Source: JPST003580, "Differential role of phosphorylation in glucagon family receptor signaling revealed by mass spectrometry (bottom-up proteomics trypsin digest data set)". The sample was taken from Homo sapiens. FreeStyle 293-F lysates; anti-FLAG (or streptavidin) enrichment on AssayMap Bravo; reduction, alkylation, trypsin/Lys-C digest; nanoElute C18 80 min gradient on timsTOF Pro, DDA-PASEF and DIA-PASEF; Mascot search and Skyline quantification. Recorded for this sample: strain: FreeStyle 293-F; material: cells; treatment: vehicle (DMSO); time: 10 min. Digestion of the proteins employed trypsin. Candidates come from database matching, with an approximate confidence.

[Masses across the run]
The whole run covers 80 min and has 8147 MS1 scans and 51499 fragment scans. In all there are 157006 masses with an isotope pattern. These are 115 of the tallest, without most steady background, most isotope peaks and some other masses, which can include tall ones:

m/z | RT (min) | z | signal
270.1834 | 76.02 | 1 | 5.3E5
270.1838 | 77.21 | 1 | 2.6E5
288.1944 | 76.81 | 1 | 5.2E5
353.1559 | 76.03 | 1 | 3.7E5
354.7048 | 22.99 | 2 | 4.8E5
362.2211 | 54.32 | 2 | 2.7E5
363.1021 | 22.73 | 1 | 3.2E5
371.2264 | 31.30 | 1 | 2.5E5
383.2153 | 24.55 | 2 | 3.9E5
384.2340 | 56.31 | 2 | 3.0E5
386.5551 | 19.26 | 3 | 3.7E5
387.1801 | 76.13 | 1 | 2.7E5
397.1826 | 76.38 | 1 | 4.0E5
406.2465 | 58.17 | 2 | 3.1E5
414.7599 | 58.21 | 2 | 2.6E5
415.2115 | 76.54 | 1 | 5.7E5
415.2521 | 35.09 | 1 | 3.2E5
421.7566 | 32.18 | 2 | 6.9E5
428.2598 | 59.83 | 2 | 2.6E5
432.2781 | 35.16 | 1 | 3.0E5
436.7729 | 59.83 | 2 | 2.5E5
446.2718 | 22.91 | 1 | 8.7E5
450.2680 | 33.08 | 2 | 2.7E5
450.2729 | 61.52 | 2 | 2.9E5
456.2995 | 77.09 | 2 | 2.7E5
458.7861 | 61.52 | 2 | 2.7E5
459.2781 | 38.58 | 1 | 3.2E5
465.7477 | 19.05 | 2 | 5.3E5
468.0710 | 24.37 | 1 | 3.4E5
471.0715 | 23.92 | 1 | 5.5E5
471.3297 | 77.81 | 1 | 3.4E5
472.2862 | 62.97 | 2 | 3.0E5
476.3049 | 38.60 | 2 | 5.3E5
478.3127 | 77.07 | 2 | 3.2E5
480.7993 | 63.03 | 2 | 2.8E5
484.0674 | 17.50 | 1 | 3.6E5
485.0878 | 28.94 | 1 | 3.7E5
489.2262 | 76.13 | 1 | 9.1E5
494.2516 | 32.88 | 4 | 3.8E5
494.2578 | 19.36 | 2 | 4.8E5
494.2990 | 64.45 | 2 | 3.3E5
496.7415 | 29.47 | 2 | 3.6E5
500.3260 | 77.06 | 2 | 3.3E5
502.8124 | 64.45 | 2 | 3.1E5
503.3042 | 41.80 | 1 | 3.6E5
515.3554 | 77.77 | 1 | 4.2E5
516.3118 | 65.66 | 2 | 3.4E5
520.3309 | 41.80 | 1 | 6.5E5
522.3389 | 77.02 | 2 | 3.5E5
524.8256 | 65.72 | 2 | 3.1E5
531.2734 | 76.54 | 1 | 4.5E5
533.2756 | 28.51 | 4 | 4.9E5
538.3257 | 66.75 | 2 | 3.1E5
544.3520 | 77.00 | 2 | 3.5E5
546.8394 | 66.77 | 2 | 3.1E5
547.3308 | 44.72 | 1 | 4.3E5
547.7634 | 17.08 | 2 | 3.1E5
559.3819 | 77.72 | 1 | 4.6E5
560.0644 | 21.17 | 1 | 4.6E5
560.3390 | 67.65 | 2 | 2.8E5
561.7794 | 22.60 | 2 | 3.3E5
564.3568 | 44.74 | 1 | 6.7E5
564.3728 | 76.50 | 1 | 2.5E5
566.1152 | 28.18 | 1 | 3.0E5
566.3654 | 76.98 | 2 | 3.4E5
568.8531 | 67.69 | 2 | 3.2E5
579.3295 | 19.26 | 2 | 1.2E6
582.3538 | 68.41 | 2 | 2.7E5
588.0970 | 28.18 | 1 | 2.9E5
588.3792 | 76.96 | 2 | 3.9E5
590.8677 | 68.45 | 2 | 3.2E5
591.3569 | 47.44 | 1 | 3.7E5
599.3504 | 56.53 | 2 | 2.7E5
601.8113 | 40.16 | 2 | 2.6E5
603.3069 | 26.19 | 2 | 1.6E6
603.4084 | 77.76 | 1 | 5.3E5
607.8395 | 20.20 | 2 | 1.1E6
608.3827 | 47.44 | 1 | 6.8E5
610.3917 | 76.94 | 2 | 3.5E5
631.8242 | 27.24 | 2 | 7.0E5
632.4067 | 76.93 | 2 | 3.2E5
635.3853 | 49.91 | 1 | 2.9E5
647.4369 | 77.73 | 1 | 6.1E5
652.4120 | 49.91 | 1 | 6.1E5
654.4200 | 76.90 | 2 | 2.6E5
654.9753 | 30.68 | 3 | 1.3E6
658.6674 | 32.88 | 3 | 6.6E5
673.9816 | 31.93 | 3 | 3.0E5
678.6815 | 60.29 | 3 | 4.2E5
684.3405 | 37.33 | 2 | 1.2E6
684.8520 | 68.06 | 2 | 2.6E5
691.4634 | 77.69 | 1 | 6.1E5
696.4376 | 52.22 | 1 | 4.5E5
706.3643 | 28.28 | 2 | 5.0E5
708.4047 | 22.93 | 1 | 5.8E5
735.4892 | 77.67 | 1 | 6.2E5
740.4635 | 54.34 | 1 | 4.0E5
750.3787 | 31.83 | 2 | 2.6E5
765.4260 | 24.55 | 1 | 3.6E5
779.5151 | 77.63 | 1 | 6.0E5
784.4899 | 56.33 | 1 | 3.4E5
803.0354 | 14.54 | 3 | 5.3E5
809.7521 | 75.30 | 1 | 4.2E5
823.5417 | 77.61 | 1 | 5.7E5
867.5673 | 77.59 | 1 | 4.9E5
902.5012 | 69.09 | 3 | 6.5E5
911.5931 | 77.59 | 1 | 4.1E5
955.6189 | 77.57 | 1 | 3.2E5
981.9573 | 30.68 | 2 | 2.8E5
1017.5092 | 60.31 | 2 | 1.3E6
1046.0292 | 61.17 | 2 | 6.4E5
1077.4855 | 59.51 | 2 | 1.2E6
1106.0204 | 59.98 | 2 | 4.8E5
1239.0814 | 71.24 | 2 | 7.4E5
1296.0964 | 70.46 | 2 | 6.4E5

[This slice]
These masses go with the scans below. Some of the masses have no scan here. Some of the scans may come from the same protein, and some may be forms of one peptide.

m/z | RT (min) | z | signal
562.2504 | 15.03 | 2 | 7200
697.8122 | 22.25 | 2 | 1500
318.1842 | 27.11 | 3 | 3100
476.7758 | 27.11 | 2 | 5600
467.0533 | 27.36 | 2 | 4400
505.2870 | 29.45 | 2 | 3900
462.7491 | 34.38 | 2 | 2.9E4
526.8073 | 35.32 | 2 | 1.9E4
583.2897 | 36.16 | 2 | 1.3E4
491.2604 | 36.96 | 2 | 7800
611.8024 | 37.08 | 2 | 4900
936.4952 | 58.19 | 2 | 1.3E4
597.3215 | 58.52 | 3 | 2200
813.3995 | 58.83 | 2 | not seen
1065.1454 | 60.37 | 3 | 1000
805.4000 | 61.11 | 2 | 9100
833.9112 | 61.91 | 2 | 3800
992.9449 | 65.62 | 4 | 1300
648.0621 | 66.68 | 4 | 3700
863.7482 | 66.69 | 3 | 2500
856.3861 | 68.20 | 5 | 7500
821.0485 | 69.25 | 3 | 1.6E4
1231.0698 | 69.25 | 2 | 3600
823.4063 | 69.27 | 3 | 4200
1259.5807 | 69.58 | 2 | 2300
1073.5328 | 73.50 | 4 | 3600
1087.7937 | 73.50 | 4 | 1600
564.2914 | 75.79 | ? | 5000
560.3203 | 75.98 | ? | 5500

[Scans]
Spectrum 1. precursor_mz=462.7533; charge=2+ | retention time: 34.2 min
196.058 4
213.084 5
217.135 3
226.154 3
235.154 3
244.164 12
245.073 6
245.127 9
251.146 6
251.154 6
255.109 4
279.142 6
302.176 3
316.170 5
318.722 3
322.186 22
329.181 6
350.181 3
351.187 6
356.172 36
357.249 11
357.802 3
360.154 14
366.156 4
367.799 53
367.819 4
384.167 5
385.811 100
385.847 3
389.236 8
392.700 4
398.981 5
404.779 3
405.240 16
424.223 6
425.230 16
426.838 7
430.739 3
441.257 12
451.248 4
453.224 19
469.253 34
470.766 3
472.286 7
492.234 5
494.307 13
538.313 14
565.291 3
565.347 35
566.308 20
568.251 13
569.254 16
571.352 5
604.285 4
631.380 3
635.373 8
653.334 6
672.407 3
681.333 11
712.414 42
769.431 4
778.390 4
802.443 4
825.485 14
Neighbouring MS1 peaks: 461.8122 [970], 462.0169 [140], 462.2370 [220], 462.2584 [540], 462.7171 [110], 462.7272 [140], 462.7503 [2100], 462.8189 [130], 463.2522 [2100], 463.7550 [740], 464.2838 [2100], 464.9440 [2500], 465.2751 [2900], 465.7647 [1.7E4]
Suggested sequence: DPFAHLPK
Conf.: near certain, 99%
Source protein: Elongation factor 1-gamma (EEF1G, P26641)
Assigned peaks: 213.084 (b2); 226.154 (y2-H2O); 244.164 (y2); 322.186 (internal-AHL); 356.172 (internal-FAH); 357.249 (y3); 360.154 (b3); 405.240 (y7++); 453.224 (internal-PFAH); 469.253 (internal-FAHL); 494.307 (y4); 565.347 (y5); 566.308 (internal-PFAHL); 568.251 (b5); 653.334 (a6); 681.333 (b6); 712.414 (y6); 778.390 (b7)

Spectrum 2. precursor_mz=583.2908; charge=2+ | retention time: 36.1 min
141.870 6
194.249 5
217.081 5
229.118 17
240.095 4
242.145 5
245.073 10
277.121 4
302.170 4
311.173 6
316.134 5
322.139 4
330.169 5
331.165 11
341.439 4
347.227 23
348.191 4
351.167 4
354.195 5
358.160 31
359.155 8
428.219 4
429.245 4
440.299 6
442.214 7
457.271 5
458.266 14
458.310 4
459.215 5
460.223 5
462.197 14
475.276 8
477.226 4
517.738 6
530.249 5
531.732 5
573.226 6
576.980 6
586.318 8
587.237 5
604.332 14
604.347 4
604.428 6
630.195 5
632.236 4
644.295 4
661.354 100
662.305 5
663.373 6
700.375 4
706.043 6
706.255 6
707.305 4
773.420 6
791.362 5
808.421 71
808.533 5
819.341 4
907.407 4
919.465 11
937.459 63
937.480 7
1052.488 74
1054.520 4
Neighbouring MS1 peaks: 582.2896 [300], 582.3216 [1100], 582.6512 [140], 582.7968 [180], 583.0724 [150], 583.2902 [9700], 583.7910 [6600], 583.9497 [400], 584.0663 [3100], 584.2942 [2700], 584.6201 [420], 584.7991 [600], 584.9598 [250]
Suggested sequence: LDEFGEQLSK
Conf.: near certain, 99%
Source protein: Sarcoplasmic/endoplasmic reticulum calcium ATPase 2 (ATP2A2, P16615) (or a close relative)
Assigned peaks: 229.118 (b2); 330.169 (a3); 347.227 (y3); 358.160 (b3); 457.271 (y4-H2O); 458.266 (y4-NH3); 460.223 (y8-H2O++); 462.197 (internal-FGEQ); 517.738 (y9-H2O++); 586.318 (y5-H2O); 604.332 (y5); 661.354 (y6); 808.421 (y7); 819.341 (b7); 919.465 (y8-H2O); 937.459 (y8); 1052.488 (y9)

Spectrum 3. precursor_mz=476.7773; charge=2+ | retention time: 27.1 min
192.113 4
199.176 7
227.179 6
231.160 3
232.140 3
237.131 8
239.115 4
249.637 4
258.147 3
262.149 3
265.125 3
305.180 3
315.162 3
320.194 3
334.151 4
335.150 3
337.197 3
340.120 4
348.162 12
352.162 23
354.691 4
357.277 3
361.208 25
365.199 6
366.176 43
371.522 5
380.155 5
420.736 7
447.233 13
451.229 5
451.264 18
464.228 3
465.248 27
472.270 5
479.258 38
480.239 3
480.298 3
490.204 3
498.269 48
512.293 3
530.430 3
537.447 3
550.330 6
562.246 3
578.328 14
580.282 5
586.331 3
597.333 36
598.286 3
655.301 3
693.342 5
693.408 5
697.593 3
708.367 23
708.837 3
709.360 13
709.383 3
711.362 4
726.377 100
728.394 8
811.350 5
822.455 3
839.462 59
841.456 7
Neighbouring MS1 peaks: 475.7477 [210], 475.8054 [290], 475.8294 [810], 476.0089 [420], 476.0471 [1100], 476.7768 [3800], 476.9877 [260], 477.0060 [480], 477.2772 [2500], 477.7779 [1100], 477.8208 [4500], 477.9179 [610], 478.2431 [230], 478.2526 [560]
Suggested sequence: ILEVHVDK
Conf.: near certain, 98%
Source protein: DnaJ homolog subfamily A member 2 (DNAJA2, O60884)
Assigned peaks: 227.179 (b2); 249.637 (y4++); 352.162 (internal-HVD); 354.691 (y6-H2O++); 361.208 (y3); 366.176 (internal-EVH); 451.229 (internal-VHVD); 465.248 (internal-EVHV); 479.258 (internal-LEVH); 498.269 (y4); 597.333 (y5); 708.367 (y6-H2O); 726.377 (y6); 839.462 (y7)

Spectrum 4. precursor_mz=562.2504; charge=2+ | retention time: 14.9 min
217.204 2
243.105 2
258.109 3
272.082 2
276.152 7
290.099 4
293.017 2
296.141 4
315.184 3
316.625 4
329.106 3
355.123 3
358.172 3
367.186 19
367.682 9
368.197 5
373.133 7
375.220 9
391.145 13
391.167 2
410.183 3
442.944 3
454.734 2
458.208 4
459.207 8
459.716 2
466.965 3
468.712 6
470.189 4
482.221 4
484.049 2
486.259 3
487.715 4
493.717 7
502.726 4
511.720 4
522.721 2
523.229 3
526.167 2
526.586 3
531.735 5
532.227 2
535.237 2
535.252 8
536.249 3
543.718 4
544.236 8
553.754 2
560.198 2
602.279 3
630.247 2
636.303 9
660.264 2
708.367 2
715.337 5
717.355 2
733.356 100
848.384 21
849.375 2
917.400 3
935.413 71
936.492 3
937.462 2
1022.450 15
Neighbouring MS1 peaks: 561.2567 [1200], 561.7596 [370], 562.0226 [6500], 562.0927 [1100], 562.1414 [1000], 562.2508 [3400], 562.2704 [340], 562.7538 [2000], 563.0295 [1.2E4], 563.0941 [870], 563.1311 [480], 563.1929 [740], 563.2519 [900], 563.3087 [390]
Suggested sequence: TSSDPTC(cam)VEK
Conf.: near certain, 99%
Source protein: Exportin-1 (XPO1, O14980)
Assigned peaks: 258.109 (b3-H2O); 276.152 (y2); 290.099 (internal-SSD); 358.172 (y6-H2O++); 367.186 (y6++); 373.133 (b4-H2O); 375.220 (y3); 391.145 (b4); 458.208 (internal-PTC(cam)V); 459.207 (y8-H2O++); 470.189 (b5-H2O); 502.726 (y9-H2O++); 511.720 (y9++); 535.252 (y4); 636.303 (y5); 715.337 (y6-H2O); 733.356 (y6); 848.384 (y7); 917.400 (y8-H2O); 935.413 (y8); 1022.450 (y9)

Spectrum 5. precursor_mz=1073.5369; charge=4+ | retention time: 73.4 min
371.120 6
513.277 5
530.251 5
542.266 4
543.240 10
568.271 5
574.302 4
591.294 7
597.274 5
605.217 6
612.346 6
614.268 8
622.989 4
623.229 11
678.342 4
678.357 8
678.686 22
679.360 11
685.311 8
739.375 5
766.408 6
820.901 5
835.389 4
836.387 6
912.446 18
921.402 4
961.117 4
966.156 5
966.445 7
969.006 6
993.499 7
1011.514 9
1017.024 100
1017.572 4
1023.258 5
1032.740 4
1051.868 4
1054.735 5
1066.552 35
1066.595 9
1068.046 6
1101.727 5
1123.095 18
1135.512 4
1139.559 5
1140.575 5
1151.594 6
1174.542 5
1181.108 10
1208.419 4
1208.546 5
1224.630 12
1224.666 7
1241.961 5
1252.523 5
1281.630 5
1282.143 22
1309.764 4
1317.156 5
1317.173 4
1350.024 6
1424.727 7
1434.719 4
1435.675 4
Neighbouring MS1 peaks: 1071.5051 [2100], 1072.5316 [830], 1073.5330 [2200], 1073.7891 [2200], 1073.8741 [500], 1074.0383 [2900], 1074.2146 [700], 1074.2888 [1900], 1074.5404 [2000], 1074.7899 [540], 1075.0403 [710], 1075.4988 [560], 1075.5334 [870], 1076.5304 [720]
Suggested sequence: GSTPEAAAQVVQWVSFADSDIVPPASTWVFPTLGIMHHNK
Conf.: very likely, 90%
Source protein: Elongation factor 1-gamma (EEF1G, P26641)
Assigned peaks: 513.277 (internal-VVQW); 543.240 (b6); 568.271 (internal-PEAAAQ); 574.302 (y10++); 614.268 (b7); 678.357 (y18+++); 685.311 (b8); 912.446 (b10); 993.499 (b11-H2O); 1011.514 (b11); 1017.024 (y18++); 1066.552 (y19++); 1123.095 (y20++); 1139.559 (b12); 1281.630 (y23++); 1317.156 (y24++); 1424.727 (b14)

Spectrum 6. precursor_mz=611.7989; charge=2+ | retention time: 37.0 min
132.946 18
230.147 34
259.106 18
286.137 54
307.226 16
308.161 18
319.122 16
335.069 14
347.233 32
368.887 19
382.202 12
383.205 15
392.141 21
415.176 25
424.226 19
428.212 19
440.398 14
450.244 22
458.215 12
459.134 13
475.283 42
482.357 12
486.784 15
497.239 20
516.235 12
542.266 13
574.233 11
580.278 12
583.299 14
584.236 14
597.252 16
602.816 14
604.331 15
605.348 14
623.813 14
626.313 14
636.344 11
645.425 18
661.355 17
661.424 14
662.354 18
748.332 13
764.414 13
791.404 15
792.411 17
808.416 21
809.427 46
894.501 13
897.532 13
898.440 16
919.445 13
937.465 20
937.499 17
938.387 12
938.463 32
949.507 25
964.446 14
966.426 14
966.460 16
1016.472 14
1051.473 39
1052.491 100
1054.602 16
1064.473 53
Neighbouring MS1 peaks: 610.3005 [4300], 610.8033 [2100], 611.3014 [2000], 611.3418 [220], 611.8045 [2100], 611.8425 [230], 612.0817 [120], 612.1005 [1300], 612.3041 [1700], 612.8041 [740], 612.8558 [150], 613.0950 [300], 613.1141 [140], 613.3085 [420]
Relative to scan 2, the neutral mass is about 57.02 Da heavier. Shared peaks include that scan's y3, y5, y6, y7, y8 and y9. Moved by the same mass: scan 2's b2 to 286.137, b3 to 415.176.
Suggested sequence: (cam)-LDEFGEQLSK
Conf.: likely, 75%
Not ruled out: none of these (long shot, 25%)
Source protein: Sarcoplasmic/endoplasmic reticulum calcium ATPase 2 (ATP2A2, P16615) (or a close relative), if the peptide is right
Assigned peaks: 286.137 (b2); 347.233 (y3); 415.176 (b3); 428.212 (internal-GEQL); 475.283 (y4); 604.331 (y5); 661.355 (y6); 791.404 (y7-NH3); 808.416 (y7); 919.445 (y8-H2O); 937.465 (y8); 1052.491 (y9)

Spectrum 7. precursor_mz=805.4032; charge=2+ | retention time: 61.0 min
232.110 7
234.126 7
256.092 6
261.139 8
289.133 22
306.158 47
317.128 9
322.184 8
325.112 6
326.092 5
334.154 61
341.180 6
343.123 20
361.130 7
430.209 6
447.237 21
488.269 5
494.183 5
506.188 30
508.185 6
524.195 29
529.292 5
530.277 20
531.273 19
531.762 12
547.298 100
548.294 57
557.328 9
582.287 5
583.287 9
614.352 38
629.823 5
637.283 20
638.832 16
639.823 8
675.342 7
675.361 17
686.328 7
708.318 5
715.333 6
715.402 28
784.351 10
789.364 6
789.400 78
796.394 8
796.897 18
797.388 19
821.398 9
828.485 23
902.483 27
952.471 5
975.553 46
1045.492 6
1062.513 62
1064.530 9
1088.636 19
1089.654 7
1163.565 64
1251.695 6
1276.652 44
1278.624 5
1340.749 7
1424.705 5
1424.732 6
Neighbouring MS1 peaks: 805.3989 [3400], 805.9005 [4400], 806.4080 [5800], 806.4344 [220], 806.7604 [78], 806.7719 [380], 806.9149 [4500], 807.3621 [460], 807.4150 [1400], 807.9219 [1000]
Suggested sequence: WFLTC(cam)INQPQFR
Conf.: near certain, 99%
Source protein: Elongation factor 1-gamma (EEF1G, P26641)
Assigned peaks: 306.158 (a2); 322.184 (y2); 334.154 (b2); 447.237 (b3); 529.292 (y4-H2O); 530.277 (b4-H2O); 531.762 (y8++); 547.298 (y4); 548.294 (b4); 582.287 (y9++); 629.823 (y10-H2O++); 638.832 (y10++); 675.361 (y5); 708.318 (b5); 789.400 (y6); 796.394 (prec-H2O++); 796.897 (prec-NH3++); 821.398 (b6); 902.483 (y7); 1045.492 (b8-H2O); 1062.513 (y8); 1163.565 (y9); 1276.652 (y10)

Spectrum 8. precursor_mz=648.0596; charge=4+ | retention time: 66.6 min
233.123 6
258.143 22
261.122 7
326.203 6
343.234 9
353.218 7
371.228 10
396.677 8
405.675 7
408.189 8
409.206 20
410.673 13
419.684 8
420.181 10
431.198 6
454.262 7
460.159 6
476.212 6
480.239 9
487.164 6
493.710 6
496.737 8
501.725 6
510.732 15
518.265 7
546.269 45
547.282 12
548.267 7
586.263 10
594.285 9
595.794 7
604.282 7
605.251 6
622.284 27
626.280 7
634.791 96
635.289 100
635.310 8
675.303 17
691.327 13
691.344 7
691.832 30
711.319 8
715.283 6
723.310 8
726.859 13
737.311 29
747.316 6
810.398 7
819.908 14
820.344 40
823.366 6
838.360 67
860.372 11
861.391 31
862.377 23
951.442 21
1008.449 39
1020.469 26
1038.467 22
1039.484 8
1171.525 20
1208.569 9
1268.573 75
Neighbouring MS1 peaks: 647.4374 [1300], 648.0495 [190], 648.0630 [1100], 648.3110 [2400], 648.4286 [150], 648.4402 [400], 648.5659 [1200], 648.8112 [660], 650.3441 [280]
Suggested sequence: KYSNEDTLSVALPYFWEHFDK
Conf.: near certain, 99%
Source protein: Elongation factor 1-gamma (EEF1G, P26641)
Assigned peaks: 258.143 (internal-SVA); 261.122 (internal-PY); 371.228 (internal-LSVA); 408.189 (internal-PYF); 409.206 (y3); 410.673 (b7-H2O++); 419.684 (b7++); 431.198 (y6++); 476.212 (b4-NH3); 510.732 (b9-H2O++); 546.269 (y4); 586.263 (y8++); 594.285 (a5); 595.794 (b11-H2O++); 604.282 (b5-H2O); 605.251 (b5-NH3); 622.284 (b5); 626.280 (y9-NH3++); 634.791 (y9++); 635.289 (y9++ isotope); 675.303 (y5); 691.327 (y10++); 723.310 (internal-PYFWE); 726.859 (y11++); 737.311 (b6); 819.908 (y13++); 820.344 (b7-H2O); 838.360 (b7); 860.372 (internal-PYFWEH); 861.391 (y6); 951.442 (b8); 1008.449 (y7); 1020.469 (b9-H2O); 1038.467 (b9); 1171.525 (y8); 1208.569 (b11); 1268.573 (y9)

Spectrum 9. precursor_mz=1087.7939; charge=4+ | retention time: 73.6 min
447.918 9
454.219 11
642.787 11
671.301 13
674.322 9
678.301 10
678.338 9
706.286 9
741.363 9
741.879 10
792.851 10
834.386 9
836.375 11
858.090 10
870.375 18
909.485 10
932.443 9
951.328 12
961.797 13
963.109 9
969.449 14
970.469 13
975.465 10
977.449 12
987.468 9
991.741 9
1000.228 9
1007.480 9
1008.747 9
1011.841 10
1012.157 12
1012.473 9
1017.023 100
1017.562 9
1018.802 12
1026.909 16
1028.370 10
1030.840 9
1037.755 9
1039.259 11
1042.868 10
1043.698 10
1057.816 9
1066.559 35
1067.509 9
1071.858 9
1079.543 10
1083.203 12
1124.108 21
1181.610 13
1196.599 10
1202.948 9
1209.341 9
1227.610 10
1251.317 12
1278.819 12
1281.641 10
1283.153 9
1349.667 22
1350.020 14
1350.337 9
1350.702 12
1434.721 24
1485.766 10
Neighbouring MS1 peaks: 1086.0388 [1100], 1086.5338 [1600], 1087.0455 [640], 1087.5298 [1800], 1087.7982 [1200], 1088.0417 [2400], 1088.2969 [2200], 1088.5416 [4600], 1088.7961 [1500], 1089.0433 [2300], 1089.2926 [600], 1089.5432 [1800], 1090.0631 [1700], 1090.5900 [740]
Suggested sequence: (cam)-GSTPEAAAQVVQWVSFADSDIVPPASTWVFPTLGIMHHNK
Conf.: long shot, 35%
Not ruled out: none of these (likely, 65%)
Source protein: Elongation factor 1-gamma (EEF1G, P26641), if the peptide is right
Assigned peaks: 671.301 (b7); 969.449 (b10); 1017.023 (y18++); 1066.559 (y19++); 1196.599 (b12); 1202.948 (y32+++); 1281.641 (y23++)

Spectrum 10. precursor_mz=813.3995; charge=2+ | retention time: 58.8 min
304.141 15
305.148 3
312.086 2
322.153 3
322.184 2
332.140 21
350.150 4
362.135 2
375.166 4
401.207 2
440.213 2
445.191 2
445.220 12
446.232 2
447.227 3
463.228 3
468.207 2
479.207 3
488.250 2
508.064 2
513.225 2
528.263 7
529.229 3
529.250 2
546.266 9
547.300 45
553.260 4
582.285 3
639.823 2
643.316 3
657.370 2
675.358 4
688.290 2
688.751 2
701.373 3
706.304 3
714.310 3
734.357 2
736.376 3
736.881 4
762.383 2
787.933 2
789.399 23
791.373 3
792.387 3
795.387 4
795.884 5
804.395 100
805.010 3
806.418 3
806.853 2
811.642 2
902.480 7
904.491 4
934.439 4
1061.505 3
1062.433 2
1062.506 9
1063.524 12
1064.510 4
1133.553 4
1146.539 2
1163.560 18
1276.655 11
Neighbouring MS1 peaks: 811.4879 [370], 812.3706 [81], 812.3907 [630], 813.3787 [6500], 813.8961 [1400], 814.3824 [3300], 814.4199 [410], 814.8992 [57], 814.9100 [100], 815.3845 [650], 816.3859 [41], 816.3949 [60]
Against scan 7, this peptide measures about 15.99 Da heavier. The peaks in common include that scan's y4, y5, y6, y7, y8, y9, y9++ and y10. Shifted by that mass: scan 7's b2 to 350.150, b3 to 463.228.
Suggested sequence: W(ox)FLTC(cam)INQPQFR
Conf.: likely, 75%
Not ruled out: none of these (long shot, 25%)
Source protein: Elongation factor 1-gamma (EEF1G, P26641), if the peptide is right
Assigned peaks: 322.153 (a2); 322.184 (y2); 332.140 (b2-H2O); 350.150 (b2); 445.220 (b3-H2O); 463.228 (b3); 488.250 (internal-LTC(cam)I); 546.266 (b4-H2O); 547.300 (y4); 582.285 (y9++); 675.358 (y5); 706.304 (b5-H2O); 789.399 (y6); 804.395 (prec-H2O++); 902.480 (y7); 1061.505 (b8-H2O); 1062.506 (y8); 1146.539 (y9-NH3); 1163.560 (y9); 1276.655 (y10)

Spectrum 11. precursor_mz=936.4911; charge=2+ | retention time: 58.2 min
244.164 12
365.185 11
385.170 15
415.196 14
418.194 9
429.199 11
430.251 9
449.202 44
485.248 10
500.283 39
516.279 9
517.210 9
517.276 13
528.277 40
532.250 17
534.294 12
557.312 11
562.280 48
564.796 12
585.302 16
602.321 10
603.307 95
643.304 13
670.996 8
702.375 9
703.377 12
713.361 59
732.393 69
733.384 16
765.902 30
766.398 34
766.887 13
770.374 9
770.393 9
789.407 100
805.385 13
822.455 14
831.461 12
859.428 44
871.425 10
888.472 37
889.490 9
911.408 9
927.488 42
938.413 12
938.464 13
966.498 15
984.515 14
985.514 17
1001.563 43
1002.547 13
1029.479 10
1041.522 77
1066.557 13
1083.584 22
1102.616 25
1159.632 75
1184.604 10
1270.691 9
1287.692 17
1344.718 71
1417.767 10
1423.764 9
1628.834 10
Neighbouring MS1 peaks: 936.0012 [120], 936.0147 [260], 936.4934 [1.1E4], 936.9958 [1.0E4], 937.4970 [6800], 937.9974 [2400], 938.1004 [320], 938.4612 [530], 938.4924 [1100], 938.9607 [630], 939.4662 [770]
Suggested sequence: (cam)-LYDILGVPPGASENELK
Conf.: toss-up, 40%
Not ruled out: none of these (toss-up, 60%)
Source protein: DnaJ homolog subfamily A member 2 (DNAJA2, O60884), if the peptide is right
Assigned peaks: 449.202 (b3); 534.294 (a4); 562.280 (b4); 703.377 (y14-H2O++); 732.393 (b6); 831.461 (b7); 927.488 (prec-H2O++); 1041.522 (y10); 1423.764 (y14)

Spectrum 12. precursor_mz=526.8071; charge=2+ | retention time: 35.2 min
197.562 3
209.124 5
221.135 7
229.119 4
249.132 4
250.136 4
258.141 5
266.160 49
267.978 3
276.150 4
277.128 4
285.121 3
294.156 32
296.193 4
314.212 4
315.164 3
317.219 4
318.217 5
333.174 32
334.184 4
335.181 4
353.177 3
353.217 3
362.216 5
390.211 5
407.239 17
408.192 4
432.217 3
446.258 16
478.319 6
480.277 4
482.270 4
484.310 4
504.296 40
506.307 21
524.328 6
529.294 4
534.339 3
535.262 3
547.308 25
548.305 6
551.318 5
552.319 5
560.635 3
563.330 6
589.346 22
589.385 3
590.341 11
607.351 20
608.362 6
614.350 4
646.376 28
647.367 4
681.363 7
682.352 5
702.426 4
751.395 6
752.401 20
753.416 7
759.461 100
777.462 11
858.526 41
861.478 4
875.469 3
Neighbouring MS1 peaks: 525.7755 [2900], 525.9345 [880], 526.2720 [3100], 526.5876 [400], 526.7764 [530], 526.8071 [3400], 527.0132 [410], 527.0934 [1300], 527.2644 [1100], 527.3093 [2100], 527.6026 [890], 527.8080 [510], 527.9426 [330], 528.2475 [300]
Suggested sequence: (cam)-HVLVTLGEK
Conf.: likely, 80%
Not ruled out: H(cam)VLVTLGEK (long shot, 10%)
Source protein: Myosin light polypeptide 6 (MYL6, P60660)
Assigned peaks (best match): 258.141 (y2-H2O); 266.160 (a2); 276.150 (y2); 294.156 (b2); 315.164 (y3-H2O); 333.174 (y3); 407.239 (b3); 446.258 (y4); 506.307 (b4); 529.294 (y5-H2O); 547.308 (y5); 589.346 (b5-H2O); 607.351 (b5); 646.376 (y6); 702.426 (b6-H2O); 759.461 (y7); 777.462 (b7); 858.526 (y8)

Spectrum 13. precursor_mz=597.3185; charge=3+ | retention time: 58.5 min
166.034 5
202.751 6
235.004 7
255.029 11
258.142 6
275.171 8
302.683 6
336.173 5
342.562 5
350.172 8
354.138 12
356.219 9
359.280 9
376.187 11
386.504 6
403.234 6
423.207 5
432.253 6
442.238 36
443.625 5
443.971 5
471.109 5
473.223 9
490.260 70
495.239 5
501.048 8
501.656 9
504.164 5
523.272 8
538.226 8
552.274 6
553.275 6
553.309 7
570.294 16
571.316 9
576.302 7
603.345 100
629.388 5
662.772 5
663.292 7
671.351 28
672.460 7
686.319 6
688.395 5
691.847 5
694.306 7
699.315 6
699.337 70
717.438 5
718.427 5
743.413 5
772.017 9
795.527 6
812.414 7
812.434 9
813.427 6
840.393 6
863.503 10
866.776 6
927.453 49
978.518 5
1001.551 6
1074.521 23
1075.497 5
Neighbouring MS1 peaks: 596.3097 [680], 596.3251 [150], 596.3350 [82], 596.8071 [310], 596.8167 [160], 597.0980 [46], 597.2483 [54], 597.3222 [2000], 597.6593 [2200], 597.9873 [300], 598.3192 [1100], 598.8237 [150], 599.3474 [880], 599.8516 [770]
Suggested sequence: (cam)-RLDQELDFILSQQK
Conf.: likely, 70%
Not ruled out: none of these (long shot, 30%)
Source protein: Nuclear pore glycoprotein p62 (NUP62, P37198), if the peptide is right
Assigned peaks: 258.142 (y2-NH3); 275.171 (y2); 350.172 (b5++); 376.187 (internal-LDF); 403.234 (y3); 432.253 (y7++); 442.238 (b3); 490.260 (y4); 553.275 (b4-NH3); 570.294 (b4); 603.345 (y5); 671.351 (a5); 699.337 (b5); 812.434 (b6); 813.427 (b13-H2O++); 863.503 (y7); 927.453 (b7); 978.518 (y8); 1074.521 (b8)

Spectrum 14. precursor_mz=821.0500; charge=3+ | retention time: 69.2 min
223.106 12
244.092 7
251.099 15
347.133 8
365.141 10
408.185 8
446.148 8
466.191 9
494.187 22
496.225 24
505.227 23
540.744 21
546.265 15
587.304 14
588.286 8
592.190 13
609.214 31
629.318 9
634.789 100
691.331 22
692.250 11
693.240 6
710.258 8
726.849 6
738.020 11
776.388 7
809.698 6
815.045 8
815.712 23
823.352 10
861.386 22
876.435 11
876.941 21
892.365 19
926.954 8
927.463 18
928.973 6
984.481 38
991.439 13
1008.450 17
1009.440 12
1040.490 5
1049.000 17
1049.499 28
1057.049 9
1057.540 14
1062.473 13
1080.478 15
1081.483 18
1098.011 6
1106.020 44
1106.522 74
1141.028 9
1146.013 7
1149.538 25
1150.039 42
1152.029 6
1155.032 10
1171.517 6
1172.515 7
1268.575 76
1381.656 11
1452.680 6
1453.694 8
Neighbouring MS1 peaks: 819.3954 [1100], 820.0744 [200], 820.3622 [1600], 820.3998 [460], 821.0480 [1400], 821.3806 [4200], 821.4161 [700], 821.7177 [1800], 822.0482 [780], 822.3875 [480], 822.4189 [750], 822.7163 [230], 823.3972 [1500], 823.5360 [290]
Relative to scan 8, the neutral mass is about 128.08 Da lighter. Recurring here: scan 8's y4, y6, y7, y8, y9, y9++, y10++ and y11++. Moved by the same mass: that scan's b8 to 823.352 (b7 here), b11 to 1080.478 (b10 here).
Suggested sequence: YSNEDTLSVALPYFWEHFDK
Conf.: near certain, 99%
Source protein: Elongation factor 1-gamma (EEF1G, P26641)
Assigned peaks: 223.106 (a2); 244.092 (internal-NE); 251.099 (b2); 347.133 (b3-H2O); 365.141 (b3); 446.148 (internal-SNED); 466.191 (a4); 494.187 (b4); 496.225 (y7-NH3++); 546.265 (y4); 592.190 (b5-NH3); 609.214 (b5); 634.789 (y9++); 691.331 (y10++); 692.250 (b6-H2O); 693.240 (b6-NH3); 710.258 (b6); 726.849 (y11++); 776.388 (y12++); 815.045 (prec-H2O+++); 823.352 (b7); 861.386 (y6); 876.435 (y14++); 876.941 (y14++ isotope); 892.365 (b8-H2O); 926.954 (y15++); 927.463 (y15++ isotope); 984.481 (y16++); 991.439 (b9-H2O); 1008.450 (y7); 1009.440 (b9); 1040.490 (y17-NH3++); 1049.000 (y17++); 1049.499 (y17++ isotope); 1062.473 (b10-H2O); 1080.478 (b10); 1081.483 (b10 isotope); 1106.020 (y18++); 1106.522 (y18++ isotope); 1141.028 (y19-NH3++); 1149.538 (y19++); 1150.039 (y19++ isotope); 1171.517 (y8); 1172.515 (y8 isotope); 1268.575 (y9); 1381.656 (y10); 1452.680 (y11); 1453.694 (b13)

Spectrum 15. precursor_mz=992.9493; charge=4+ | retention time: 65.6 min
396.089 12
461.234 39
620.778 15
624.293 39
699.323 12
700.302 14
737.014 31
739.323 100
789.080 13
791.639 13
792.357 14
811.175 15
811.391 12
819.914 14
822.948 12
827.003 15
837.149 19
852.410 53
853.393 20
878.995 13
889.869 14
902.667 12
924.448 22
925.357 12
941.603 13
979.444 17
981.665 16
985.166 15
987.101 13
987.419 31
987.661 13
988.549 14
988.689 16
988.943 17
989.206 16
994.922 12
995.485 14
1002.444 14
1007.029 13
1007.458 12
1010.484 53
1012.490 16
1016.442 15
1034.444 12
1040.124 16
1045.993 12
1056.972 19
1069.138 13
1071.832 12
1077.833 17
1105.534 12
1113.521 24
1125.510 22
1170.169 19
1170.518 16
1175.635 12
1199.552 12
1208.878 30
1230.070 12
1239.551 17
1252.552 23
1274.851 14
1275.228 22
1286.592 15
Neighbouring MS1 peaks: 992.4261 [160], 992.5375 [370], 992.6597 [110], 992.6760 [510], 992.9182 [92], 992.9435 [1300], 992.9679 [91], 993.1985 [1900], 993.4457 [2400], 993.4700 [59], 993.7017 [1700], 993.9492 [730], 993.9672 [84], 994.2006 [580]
Suggested sequence: (cam)-DDKPVNC(cam)HQYDGLVELATIC(cam)ALC(cam)NDSALDYNEAK
Conf.: long shot, 25%
Not ruled out: DDKPVNC(cam)H(cam)QYDGLVELATIC(cam)ALC(cam)NDSALDYNEAK (long shot, 10%); none of these (likely, 65%)
Source protein: Sarcoplasmic/endoplasmic reticulum calcium ATPase 2 (ATP2A2, P16615), if the peptide is right
Assigned peaks (best match): 461.234 (y4); 624.293 (y5); 700.302 (y12++); 739.323 (y6); 792.357 (y14++); 852.410 (y7); 979.444 (y17++); 987.101 (b25+++); 988.689 (prec-NH3++++); 988.943 (prec-NH3++++ isotope); 1010.484 (y9); 1056.972 (b18++); 1113.521 (b19++); 1125.510 (y10); 1170.169 (b30+++); 1239.551 (y11)

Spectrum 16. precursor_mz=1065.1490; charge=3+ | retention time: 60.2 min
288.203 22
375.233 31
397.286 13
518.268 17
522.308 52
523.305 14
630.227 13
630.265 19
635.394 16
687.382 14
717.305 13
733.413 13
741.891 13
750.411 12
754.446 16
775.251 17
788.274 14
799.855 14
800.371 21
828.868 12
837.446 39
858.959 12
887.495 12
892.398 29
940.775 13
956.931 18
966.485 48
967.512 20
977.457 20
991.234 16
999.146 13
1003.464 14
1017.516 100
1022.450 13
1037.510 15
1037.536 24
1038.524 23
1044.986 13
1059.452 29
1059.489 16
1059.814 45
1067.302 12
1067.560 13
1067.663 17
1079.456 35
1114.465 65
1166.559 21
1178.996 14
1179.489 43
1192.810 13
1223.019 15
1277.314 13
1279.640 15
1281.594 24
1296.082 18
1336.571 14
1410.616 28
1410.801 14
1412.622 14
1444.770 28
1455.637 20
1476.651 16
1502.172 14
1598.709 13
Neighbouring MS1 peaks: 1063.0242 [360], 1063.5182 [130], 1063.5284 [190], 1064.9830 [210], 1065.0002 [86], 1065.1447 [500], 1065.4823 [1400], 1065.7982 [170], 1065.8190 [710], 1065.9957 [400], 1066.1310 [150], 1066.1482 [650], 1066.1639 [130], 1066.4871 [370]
Suggested sequence: ALVLDC(cam)H(cam)YPEDEVGQEDEAESDIFSIR
Conf.: long shot, 25%
Not ruled out: (cam)-ALVLDC(cam)HYPEDEVGQEDEAESDIFSIR (long shot, 25%); ALVLDC(cam)HYPE(cam)DEVGQEDEAESDIFSIR (long shot, 5%); ALVLDC(cam)HYPEDE(cam)VGQEDEAESDIFSIR (long shot, 5%); none of these (toss-up, 40%)
Source protein: Complement component 1 Q subcomponent-binding protein, mitochondrial (C1QBP, Q07021), if the peptide is right
Assigned peaks (best match): 288.203 (y2); 375.233 (y3); 397.286 (b4); 522.308 (y4); 635.394 (y5); 750.411 (y6); 799.855 (b13++); 837.446 (y7); 892.398 (b15++); 956.931 (b16++); 966.485 (y8); 1037.536 (y9); 1059.489 (prec-NH3+++); 1114.465 (b19++); 1166.559 (y10); 1178.996 (b20++); 1281.594 (y11); 1336.571 (b23++); 1410.616 (y12); 1455.637 (y24++); 1598.709 (b13)

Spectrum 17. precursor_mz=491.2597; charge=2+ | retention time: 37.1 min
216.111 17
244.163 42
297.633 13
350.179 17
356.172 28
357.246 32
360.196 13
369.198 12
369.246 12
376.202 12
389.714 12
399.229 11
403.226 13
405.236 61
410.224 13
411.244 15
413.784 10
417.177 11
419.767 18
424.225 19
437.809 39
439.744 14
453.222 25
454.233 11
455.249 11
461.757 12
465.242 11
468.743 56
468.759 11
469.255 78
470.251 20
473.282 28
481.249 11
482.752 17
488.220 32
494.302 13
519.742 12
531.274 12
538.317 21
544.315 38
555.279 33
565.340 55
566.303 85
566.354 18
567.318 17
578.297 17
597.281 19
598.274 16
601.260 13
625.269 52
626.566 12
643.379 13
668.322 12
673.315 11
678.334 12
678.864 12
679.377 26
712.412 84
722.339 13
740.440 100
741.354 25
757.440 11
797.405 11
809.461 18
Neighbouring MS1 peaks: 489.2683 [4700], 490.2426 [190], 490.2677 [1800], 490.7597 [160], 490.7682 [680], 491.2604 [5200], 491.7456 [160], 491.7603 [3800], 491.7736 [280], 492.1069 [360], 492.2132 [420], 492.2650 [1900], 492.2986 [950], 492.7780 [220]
Relative to scan 1, this peptide measures about 57.01 Da heavier. The peaks in common include scan 1's y2, y3, y4, y5, y6 and y7++. Shifted by that mass: that scan's b3 to 417.177, b5 to 625.269.
Suggested sequence: (cam)-DPFAHLPK
Conf.: very likely, 85%
Not ruled out: none of these (long shot, 15%)
Source protein: Elongation factor 1-gamma (EEF1G, P26641)
Assigned peaks: 244.163 (y2); 356.172 (internal-FAH); 357.246 (y3); 405.236 (y7++); 417.177 (b3); 453.222 (internal-PFAH); 469.255 (internal-FAHL); 482.752 (prec-NH3++); 488.220 (b4); 494.302 (y4); 565.340 (y5); 566.303 (internal-PFAHL); 625.269 (b5); 712.412 (y6); 809.461 (y7)

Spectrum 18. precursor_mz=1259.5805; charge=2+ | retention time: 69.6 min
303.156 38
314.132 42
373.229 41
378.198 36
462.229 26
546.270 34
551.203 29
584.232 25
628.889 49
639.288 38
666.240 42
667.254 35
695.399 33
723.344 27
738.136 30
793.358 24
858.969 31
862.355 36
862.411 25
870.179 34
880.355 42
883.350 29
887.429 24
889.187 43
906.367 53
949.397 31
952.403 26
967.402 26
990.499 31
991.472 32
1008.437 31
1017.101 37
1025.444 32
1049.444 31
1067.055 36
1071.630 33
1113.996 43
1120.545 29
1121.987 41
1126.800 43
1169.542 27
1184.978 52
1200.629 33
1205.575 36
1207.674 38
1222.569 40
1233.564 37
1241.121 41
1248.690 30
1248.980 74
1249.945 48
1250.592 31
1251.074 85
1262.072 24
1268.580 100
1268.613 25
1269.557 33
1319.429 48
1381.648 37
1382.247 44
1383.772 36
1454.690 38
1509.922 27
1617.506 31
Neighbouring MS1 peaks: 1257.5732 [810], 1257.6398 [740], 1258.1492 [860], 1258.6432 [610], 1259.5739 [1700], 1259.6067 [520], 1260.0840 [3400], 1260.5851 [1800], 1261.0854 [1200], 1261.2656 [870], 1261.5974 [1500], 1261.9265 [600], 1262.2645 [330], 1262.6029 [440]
Suggested sequence: (cam)-YSNEDTLSVALPYFWEHFDK
Conf.: long shot, 20%
Not ruled out: YSNE(cam)DTLSVALPYFWEHFDK (long shot, 5%); none of these (likely, 75%)
Source protein: Elongation factor 1-gamma (EEF1G, P26641), if the peptide is right
Assigned peaks (best match): 546.270 (y4); 551.203 (b4); 666.240 (b5); 862.355 (b7-H2O); 880.355 (b7); 949.397 (b8-H2O); 967.402 (b8); 1049.444 (b9-NH3); 1233.564 (b11-NH3); 1250.592 (b11); 1251.074 (prec-NH3++); 1268.580 (y9); 1381.648 (y10)

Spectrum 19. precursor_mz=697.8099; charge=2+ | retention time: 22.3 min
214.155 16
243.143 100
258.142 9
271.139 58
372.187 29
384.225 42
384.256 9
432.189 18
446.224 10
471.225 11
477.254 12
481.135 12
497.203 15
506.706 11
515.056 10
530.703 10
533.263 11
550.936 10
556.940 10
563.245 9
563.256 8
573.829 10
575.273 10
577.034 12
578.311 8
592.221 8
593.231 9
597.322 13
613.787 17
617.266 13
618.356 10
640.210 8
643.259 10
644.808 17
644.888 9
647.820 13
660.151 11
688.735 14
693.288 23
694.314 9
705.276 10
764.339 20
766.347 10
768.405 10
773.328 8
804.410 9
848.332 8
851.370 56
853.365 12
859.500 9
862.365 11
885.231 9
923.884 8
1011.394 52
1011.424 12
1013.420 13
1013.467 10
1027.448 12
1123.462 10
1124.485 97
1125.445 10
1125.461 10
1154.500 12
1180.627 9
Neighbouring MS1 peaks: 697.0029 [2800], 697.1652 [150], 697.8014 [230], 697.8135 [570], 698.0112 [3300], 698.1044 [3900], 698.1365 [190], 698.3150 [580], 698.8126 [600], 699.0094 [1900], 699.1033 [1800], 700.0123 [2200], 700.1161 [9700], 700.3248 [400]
Suggested sequence: (cam)-NVLC(cam)SAC(cam)SGQGGK
Conf.: likely, 70%
Not ruled out: none of these (long shot, 30%)
Source protein: DnaJ homolog subfamily A member 2 (DNAJA2, O60884), if the peptide is right
Assigned peaks: 243.143 (a2); 271.139 (b2); 372.187 (y4-NH3); 384.225 (b3); 432.189 (internal-LC(cam)SA); 497.203 (y10-H2O++); 533.263 (y6); 693.288 (y7); 764.339 (y8); 851.370 (y9); 862.365 (b7); 1011.394 (y10); 1124.485 (y11)

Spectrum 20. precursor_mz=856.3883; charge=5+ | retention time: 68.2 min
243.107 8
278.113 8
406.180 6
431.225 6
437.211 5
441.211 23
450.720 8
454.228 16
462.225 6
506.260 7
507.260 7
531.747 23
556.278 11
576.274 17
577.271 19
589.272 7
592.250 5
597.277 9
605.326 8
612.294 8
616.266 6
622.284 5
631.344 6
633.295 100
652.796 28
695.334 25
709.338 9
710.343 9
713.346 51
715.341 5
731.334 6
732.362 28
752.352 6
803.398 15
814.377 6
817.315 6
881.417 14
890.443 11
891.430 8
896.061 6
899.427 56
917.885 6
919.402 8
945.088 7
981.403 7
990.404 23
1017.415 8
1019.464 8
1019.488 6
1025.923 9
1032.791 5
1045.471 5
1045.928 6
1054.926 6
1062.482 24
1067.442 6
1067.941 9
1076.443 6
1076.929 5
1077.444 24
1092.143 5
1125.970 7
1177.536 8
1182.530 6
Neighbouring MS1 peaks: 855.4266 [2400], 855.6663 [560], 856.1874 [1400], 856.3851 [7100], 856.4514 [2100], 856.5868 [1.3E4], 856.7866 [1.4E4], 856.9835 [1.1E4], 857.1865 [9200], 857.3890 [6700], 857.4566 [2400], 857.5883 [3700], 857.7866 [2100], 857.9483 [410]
Suggested sequence: SLEEASSISASDLSSTHWTEQKENQIDQNSM(ox)HNSEITK
Conf.: long shot, 30%
Not ruled out: SLEEASSISASDLSSTHWTEQKENQIDQNSMH(ox)NSEITK (long shot, 5%); none of these (likely, 65%)
Source protein: Microtubule-associated protein 10 (MAP10, Q9P2G4), if the peptide is right
Assigned peaks (best match): 531.747 (y9++); 652.796 (y11++); 1045.471 (y9-NH3); 1062.482 (b11); 1177.536 (b12)

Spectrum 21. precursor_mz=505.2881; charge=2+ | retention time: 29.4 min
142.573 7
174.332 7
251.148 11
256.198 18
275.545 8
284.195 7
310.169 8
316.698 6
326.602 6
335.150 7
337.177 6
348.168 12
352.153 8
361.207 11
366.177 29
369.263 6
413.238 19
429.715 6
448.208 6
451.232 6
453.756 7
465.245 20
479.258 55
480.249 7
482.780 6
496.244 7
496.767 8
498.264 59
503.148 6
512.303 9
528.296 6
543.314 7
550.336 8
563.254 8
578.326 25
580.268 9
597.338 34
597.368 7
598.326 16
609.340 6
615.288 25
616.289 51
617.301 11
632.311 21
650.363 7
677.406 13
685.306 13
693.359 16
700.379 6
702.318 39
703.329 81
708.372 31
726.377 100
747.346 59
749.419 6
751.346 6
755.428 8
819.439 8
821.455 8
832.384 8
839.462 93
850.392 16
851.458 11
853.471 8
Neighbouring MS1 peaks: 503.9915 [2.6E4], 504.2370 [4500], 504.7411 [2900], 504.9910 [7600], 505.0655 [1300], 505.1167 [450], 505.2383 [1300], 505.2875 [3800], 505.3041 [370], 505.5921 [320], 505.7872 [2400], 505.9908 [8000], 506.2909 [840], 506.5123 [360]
Against scan 3, the neutral mass is about 57.02 Da heavier. Recurring here: that scan's y3, y4, y5, y6 and y7. Moved by the same mass: scan 3's b2 to 284.195.
Suggested sequence: (cam)-ILEVHVDK
Conf.: very likely, 85%
Not ruled out: none of these (long shot, 15%)
Source protein: DnaJ homolog subfamily A member 2 (DNAJA2, O60884)
Assigned peaks: 256.198 (a2); 284.195 (b2); 348.168 (internal-EVH-H2O); 361.207 (y3); 366.177 (internal-EVH); 413.238 (b3); 465.245 (internal-EVHV); 479.258 (internal-LEVH); 480.249 (y4-H2O); 496.767 (prec-NH3++); 498.264 (y4); 512.303 (b4); 597.338 (y5); 708.372 (y6-H2O); 726.377 (y6); 821.455 (y7-H2O); 839.462 (y7)

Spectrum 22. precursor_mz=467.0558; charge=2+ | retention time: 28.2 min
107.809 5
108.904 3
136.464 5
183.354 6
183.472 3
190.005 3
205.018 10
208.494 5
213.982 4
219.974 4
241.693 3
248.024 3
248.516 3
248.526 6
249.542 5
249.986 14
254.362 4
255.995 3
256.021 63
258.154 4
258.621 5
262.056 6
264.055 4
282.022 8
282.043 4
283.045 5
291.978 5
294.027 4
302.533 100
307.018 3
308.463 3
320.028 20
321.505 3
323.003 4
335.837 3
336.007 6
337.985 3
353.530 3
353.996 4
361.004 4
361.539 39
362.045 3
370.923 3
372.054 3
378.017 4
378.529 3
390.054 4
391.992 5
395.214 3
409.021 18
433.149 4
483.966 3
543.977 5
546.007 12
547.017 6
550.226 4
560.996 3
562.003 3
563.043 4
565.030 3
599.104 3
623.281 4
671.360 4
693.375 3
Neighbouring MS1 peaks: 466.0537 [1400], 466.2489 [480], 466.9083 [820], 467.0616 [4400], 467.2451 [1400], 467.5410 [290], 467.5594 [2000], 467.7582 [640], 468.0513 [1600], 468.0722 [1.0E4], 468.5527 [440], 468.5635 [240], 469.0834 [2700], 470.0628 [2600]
Suggested sequence: no reliable match

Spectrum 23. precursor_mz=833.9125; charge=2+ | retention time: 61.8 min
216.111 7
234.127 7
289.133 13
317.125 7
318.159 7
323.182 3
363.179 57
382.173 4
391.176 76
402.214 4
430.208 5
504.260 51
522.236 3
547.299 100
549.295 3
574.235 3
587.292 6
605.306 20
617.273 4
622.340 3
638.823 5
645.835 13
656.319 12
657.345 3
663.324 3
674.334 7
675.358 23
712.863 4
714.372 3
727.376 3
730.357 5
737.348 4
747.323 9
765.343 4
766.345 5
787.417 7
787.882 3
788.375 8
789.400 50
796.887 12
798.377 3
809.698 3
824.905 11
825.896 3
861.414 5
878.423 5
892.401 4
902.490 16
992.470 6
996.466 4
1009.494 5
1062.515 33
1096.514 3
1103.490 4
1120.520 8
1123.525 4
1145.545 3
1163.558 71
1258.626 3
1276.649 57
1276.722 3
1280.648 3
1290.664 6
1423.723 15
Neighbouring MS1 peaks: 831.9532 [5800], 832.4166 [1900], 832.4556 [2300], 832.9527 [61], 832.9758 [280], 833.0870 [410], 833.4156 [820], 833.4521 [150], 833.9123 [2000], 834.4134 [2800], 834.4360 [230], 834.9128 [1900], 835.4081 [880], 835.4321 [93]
Relative to scan 7, the neutral mass is about 57.02 Da heavier. The peaks in common include scan 7's y4, y5, y6, y7, y8, y9, y10 and y10++. Shifted by that mass: that scan's b2 to 391.176, b3 to 504.260, b4 to 605.306, b5 to 765.343, b6 to 878.423.
Suggested sequence: (cam)-WFLTC(cam)INQPQFR
Conf.: very likely, 90%
Source protein: Elongation factor 1-gamma (EEF1G, P26641)
Assigned peaks: 216.111 (a1); 363.179 (a2); 391.176 (b2); 504.260 (b3); 522.236 (internal-FLTC(cam)); 547.299 (y4); 587.292 (b4-H2O); 605.306 (b4); 638.823 (y10++); 675.358 (y5); 737.348 (a5); 747.323 (b5-H2O); 765.343 (b5); 789.400 (y6); 824.905 (prec-H2O++); 878.423 (b6); 902.490 (y7); 992.470 (b7); 1062.515 (y8); 1103.490 (b8-NH3); 1120.520 (b8); 1145.545 (y9-H2O); 1163.558 (y9); 1258.626 (y10-H2O); 1276.649 (y10); 1423.723 (y11)

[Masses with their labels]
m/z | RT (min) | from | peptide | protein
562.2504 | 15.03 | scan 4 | TSSDPTC(cam)VEK | XPO1
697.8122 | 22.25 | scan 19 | (cam)-NVLC(cam)SAC(cam)SGQGGK (uncertain) | DNAJA2, if the peptide is right
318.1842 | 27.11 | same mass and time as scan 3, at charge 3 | ILEVHVDK | DNAJA2
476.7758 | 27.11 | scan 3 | ILEVHVDK | DNAJA2
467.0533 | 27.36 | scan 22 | not assigned | -
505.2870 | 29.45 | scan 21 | (cam)-ILEVHVDK | DNAJA2
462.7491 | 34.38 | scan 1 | DPFAHLPK | EEF1G
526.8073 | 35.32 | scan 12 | (cam)-HVLVTLGEK (site uncertain) | MYL6
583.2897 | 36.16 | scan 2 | LDEFGEQLSK | ATP2A2 (or a close relative)
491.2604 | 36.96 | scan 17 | (cam)-DPFAHLPK | EEF1G
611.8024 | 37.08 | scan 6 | (cam)-LDEFGEQLSK (uncertain) | ATP2A2 (or a close relative), if the peptide is right
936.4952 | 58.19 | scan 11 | (cam)-LYDILGVPPGASENELK (only a guess) | DNAJA2, if the peptide is right
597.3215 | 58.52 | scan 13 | (cam)-RLDQELDFILSQQK (uncertain) | NUP62, if the peptide is right
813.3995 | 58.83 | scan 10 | W(ox)FLTC(cam)INQPQFR (uncertain) | EEF1G, if the peptide is right
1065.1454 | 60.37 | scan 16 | ALVLDC(cam)H(cam)YPEDEVGQEDEAESDIFSIR (only a guess) | C1QBP, if the peptide is right
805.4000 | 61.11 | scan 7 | WFLTC(cam)INQPQFR | EEF1G
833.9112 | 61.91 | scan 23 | (cam)-WFLTC(cam)INQPQFR | EEF1G
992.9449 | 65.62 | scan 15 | (cam)-DDKPVNC(cam)HQYDGLVELATIC(cam)ALC(cam)NDSALDYNEAK (only a guess) | ATP2A2, if the peptide is right
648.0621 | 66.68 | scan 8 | KYSNEDTLSVALPYFWEHFDK | EEF1G
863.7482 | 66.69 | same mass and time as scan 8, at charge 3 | KYSNEDTLSVALPYFWEHFDK | EEF1G
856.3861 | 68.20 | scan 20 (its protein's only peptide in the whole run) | SLEEASSISASDLSSTHWTEQKENQIDQNSM(ox)HNSEITK (only a guess) | MAP10, if the peptide is right (rests on one peptide)
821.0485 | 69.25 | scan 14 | YSNEDTLSVALPYFWEHFDK | EEF1G
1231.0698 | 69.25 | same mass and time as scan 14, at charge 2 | YSNEDTLSVALPYFWEHFDK | EEF1G
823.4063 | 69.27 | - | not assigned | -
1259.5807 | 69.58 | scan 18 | (cam)-YSNEDTLSVALPYFWEHFDK (only a guess) | EEF1G, if the peptide is right
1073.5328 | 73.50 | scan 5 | GSTPEAAAQVVQWVSFADSDIVPPASTWVFPTLGIMHHNK | EEF1G
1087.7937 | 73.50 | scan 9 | (cam)-GSTPEAAAQVVQWVSFADSDIVPPASTWVFPTLGIMHHNK (only a guess) | EEF1G, if the peptide is right
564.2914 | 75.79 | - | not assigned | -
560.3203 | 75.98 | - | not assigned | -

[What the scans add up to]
- Scans 1, 5, 7, 8, 14, 17 and 23: 5 peptides of Elongation factor 1-gamma (EEF1G, P26641). These scans cover residues 86-125, 190-201, 278-285 and 296-316 of its 437 residues. Scans 9, 10 and 18 may belong here too.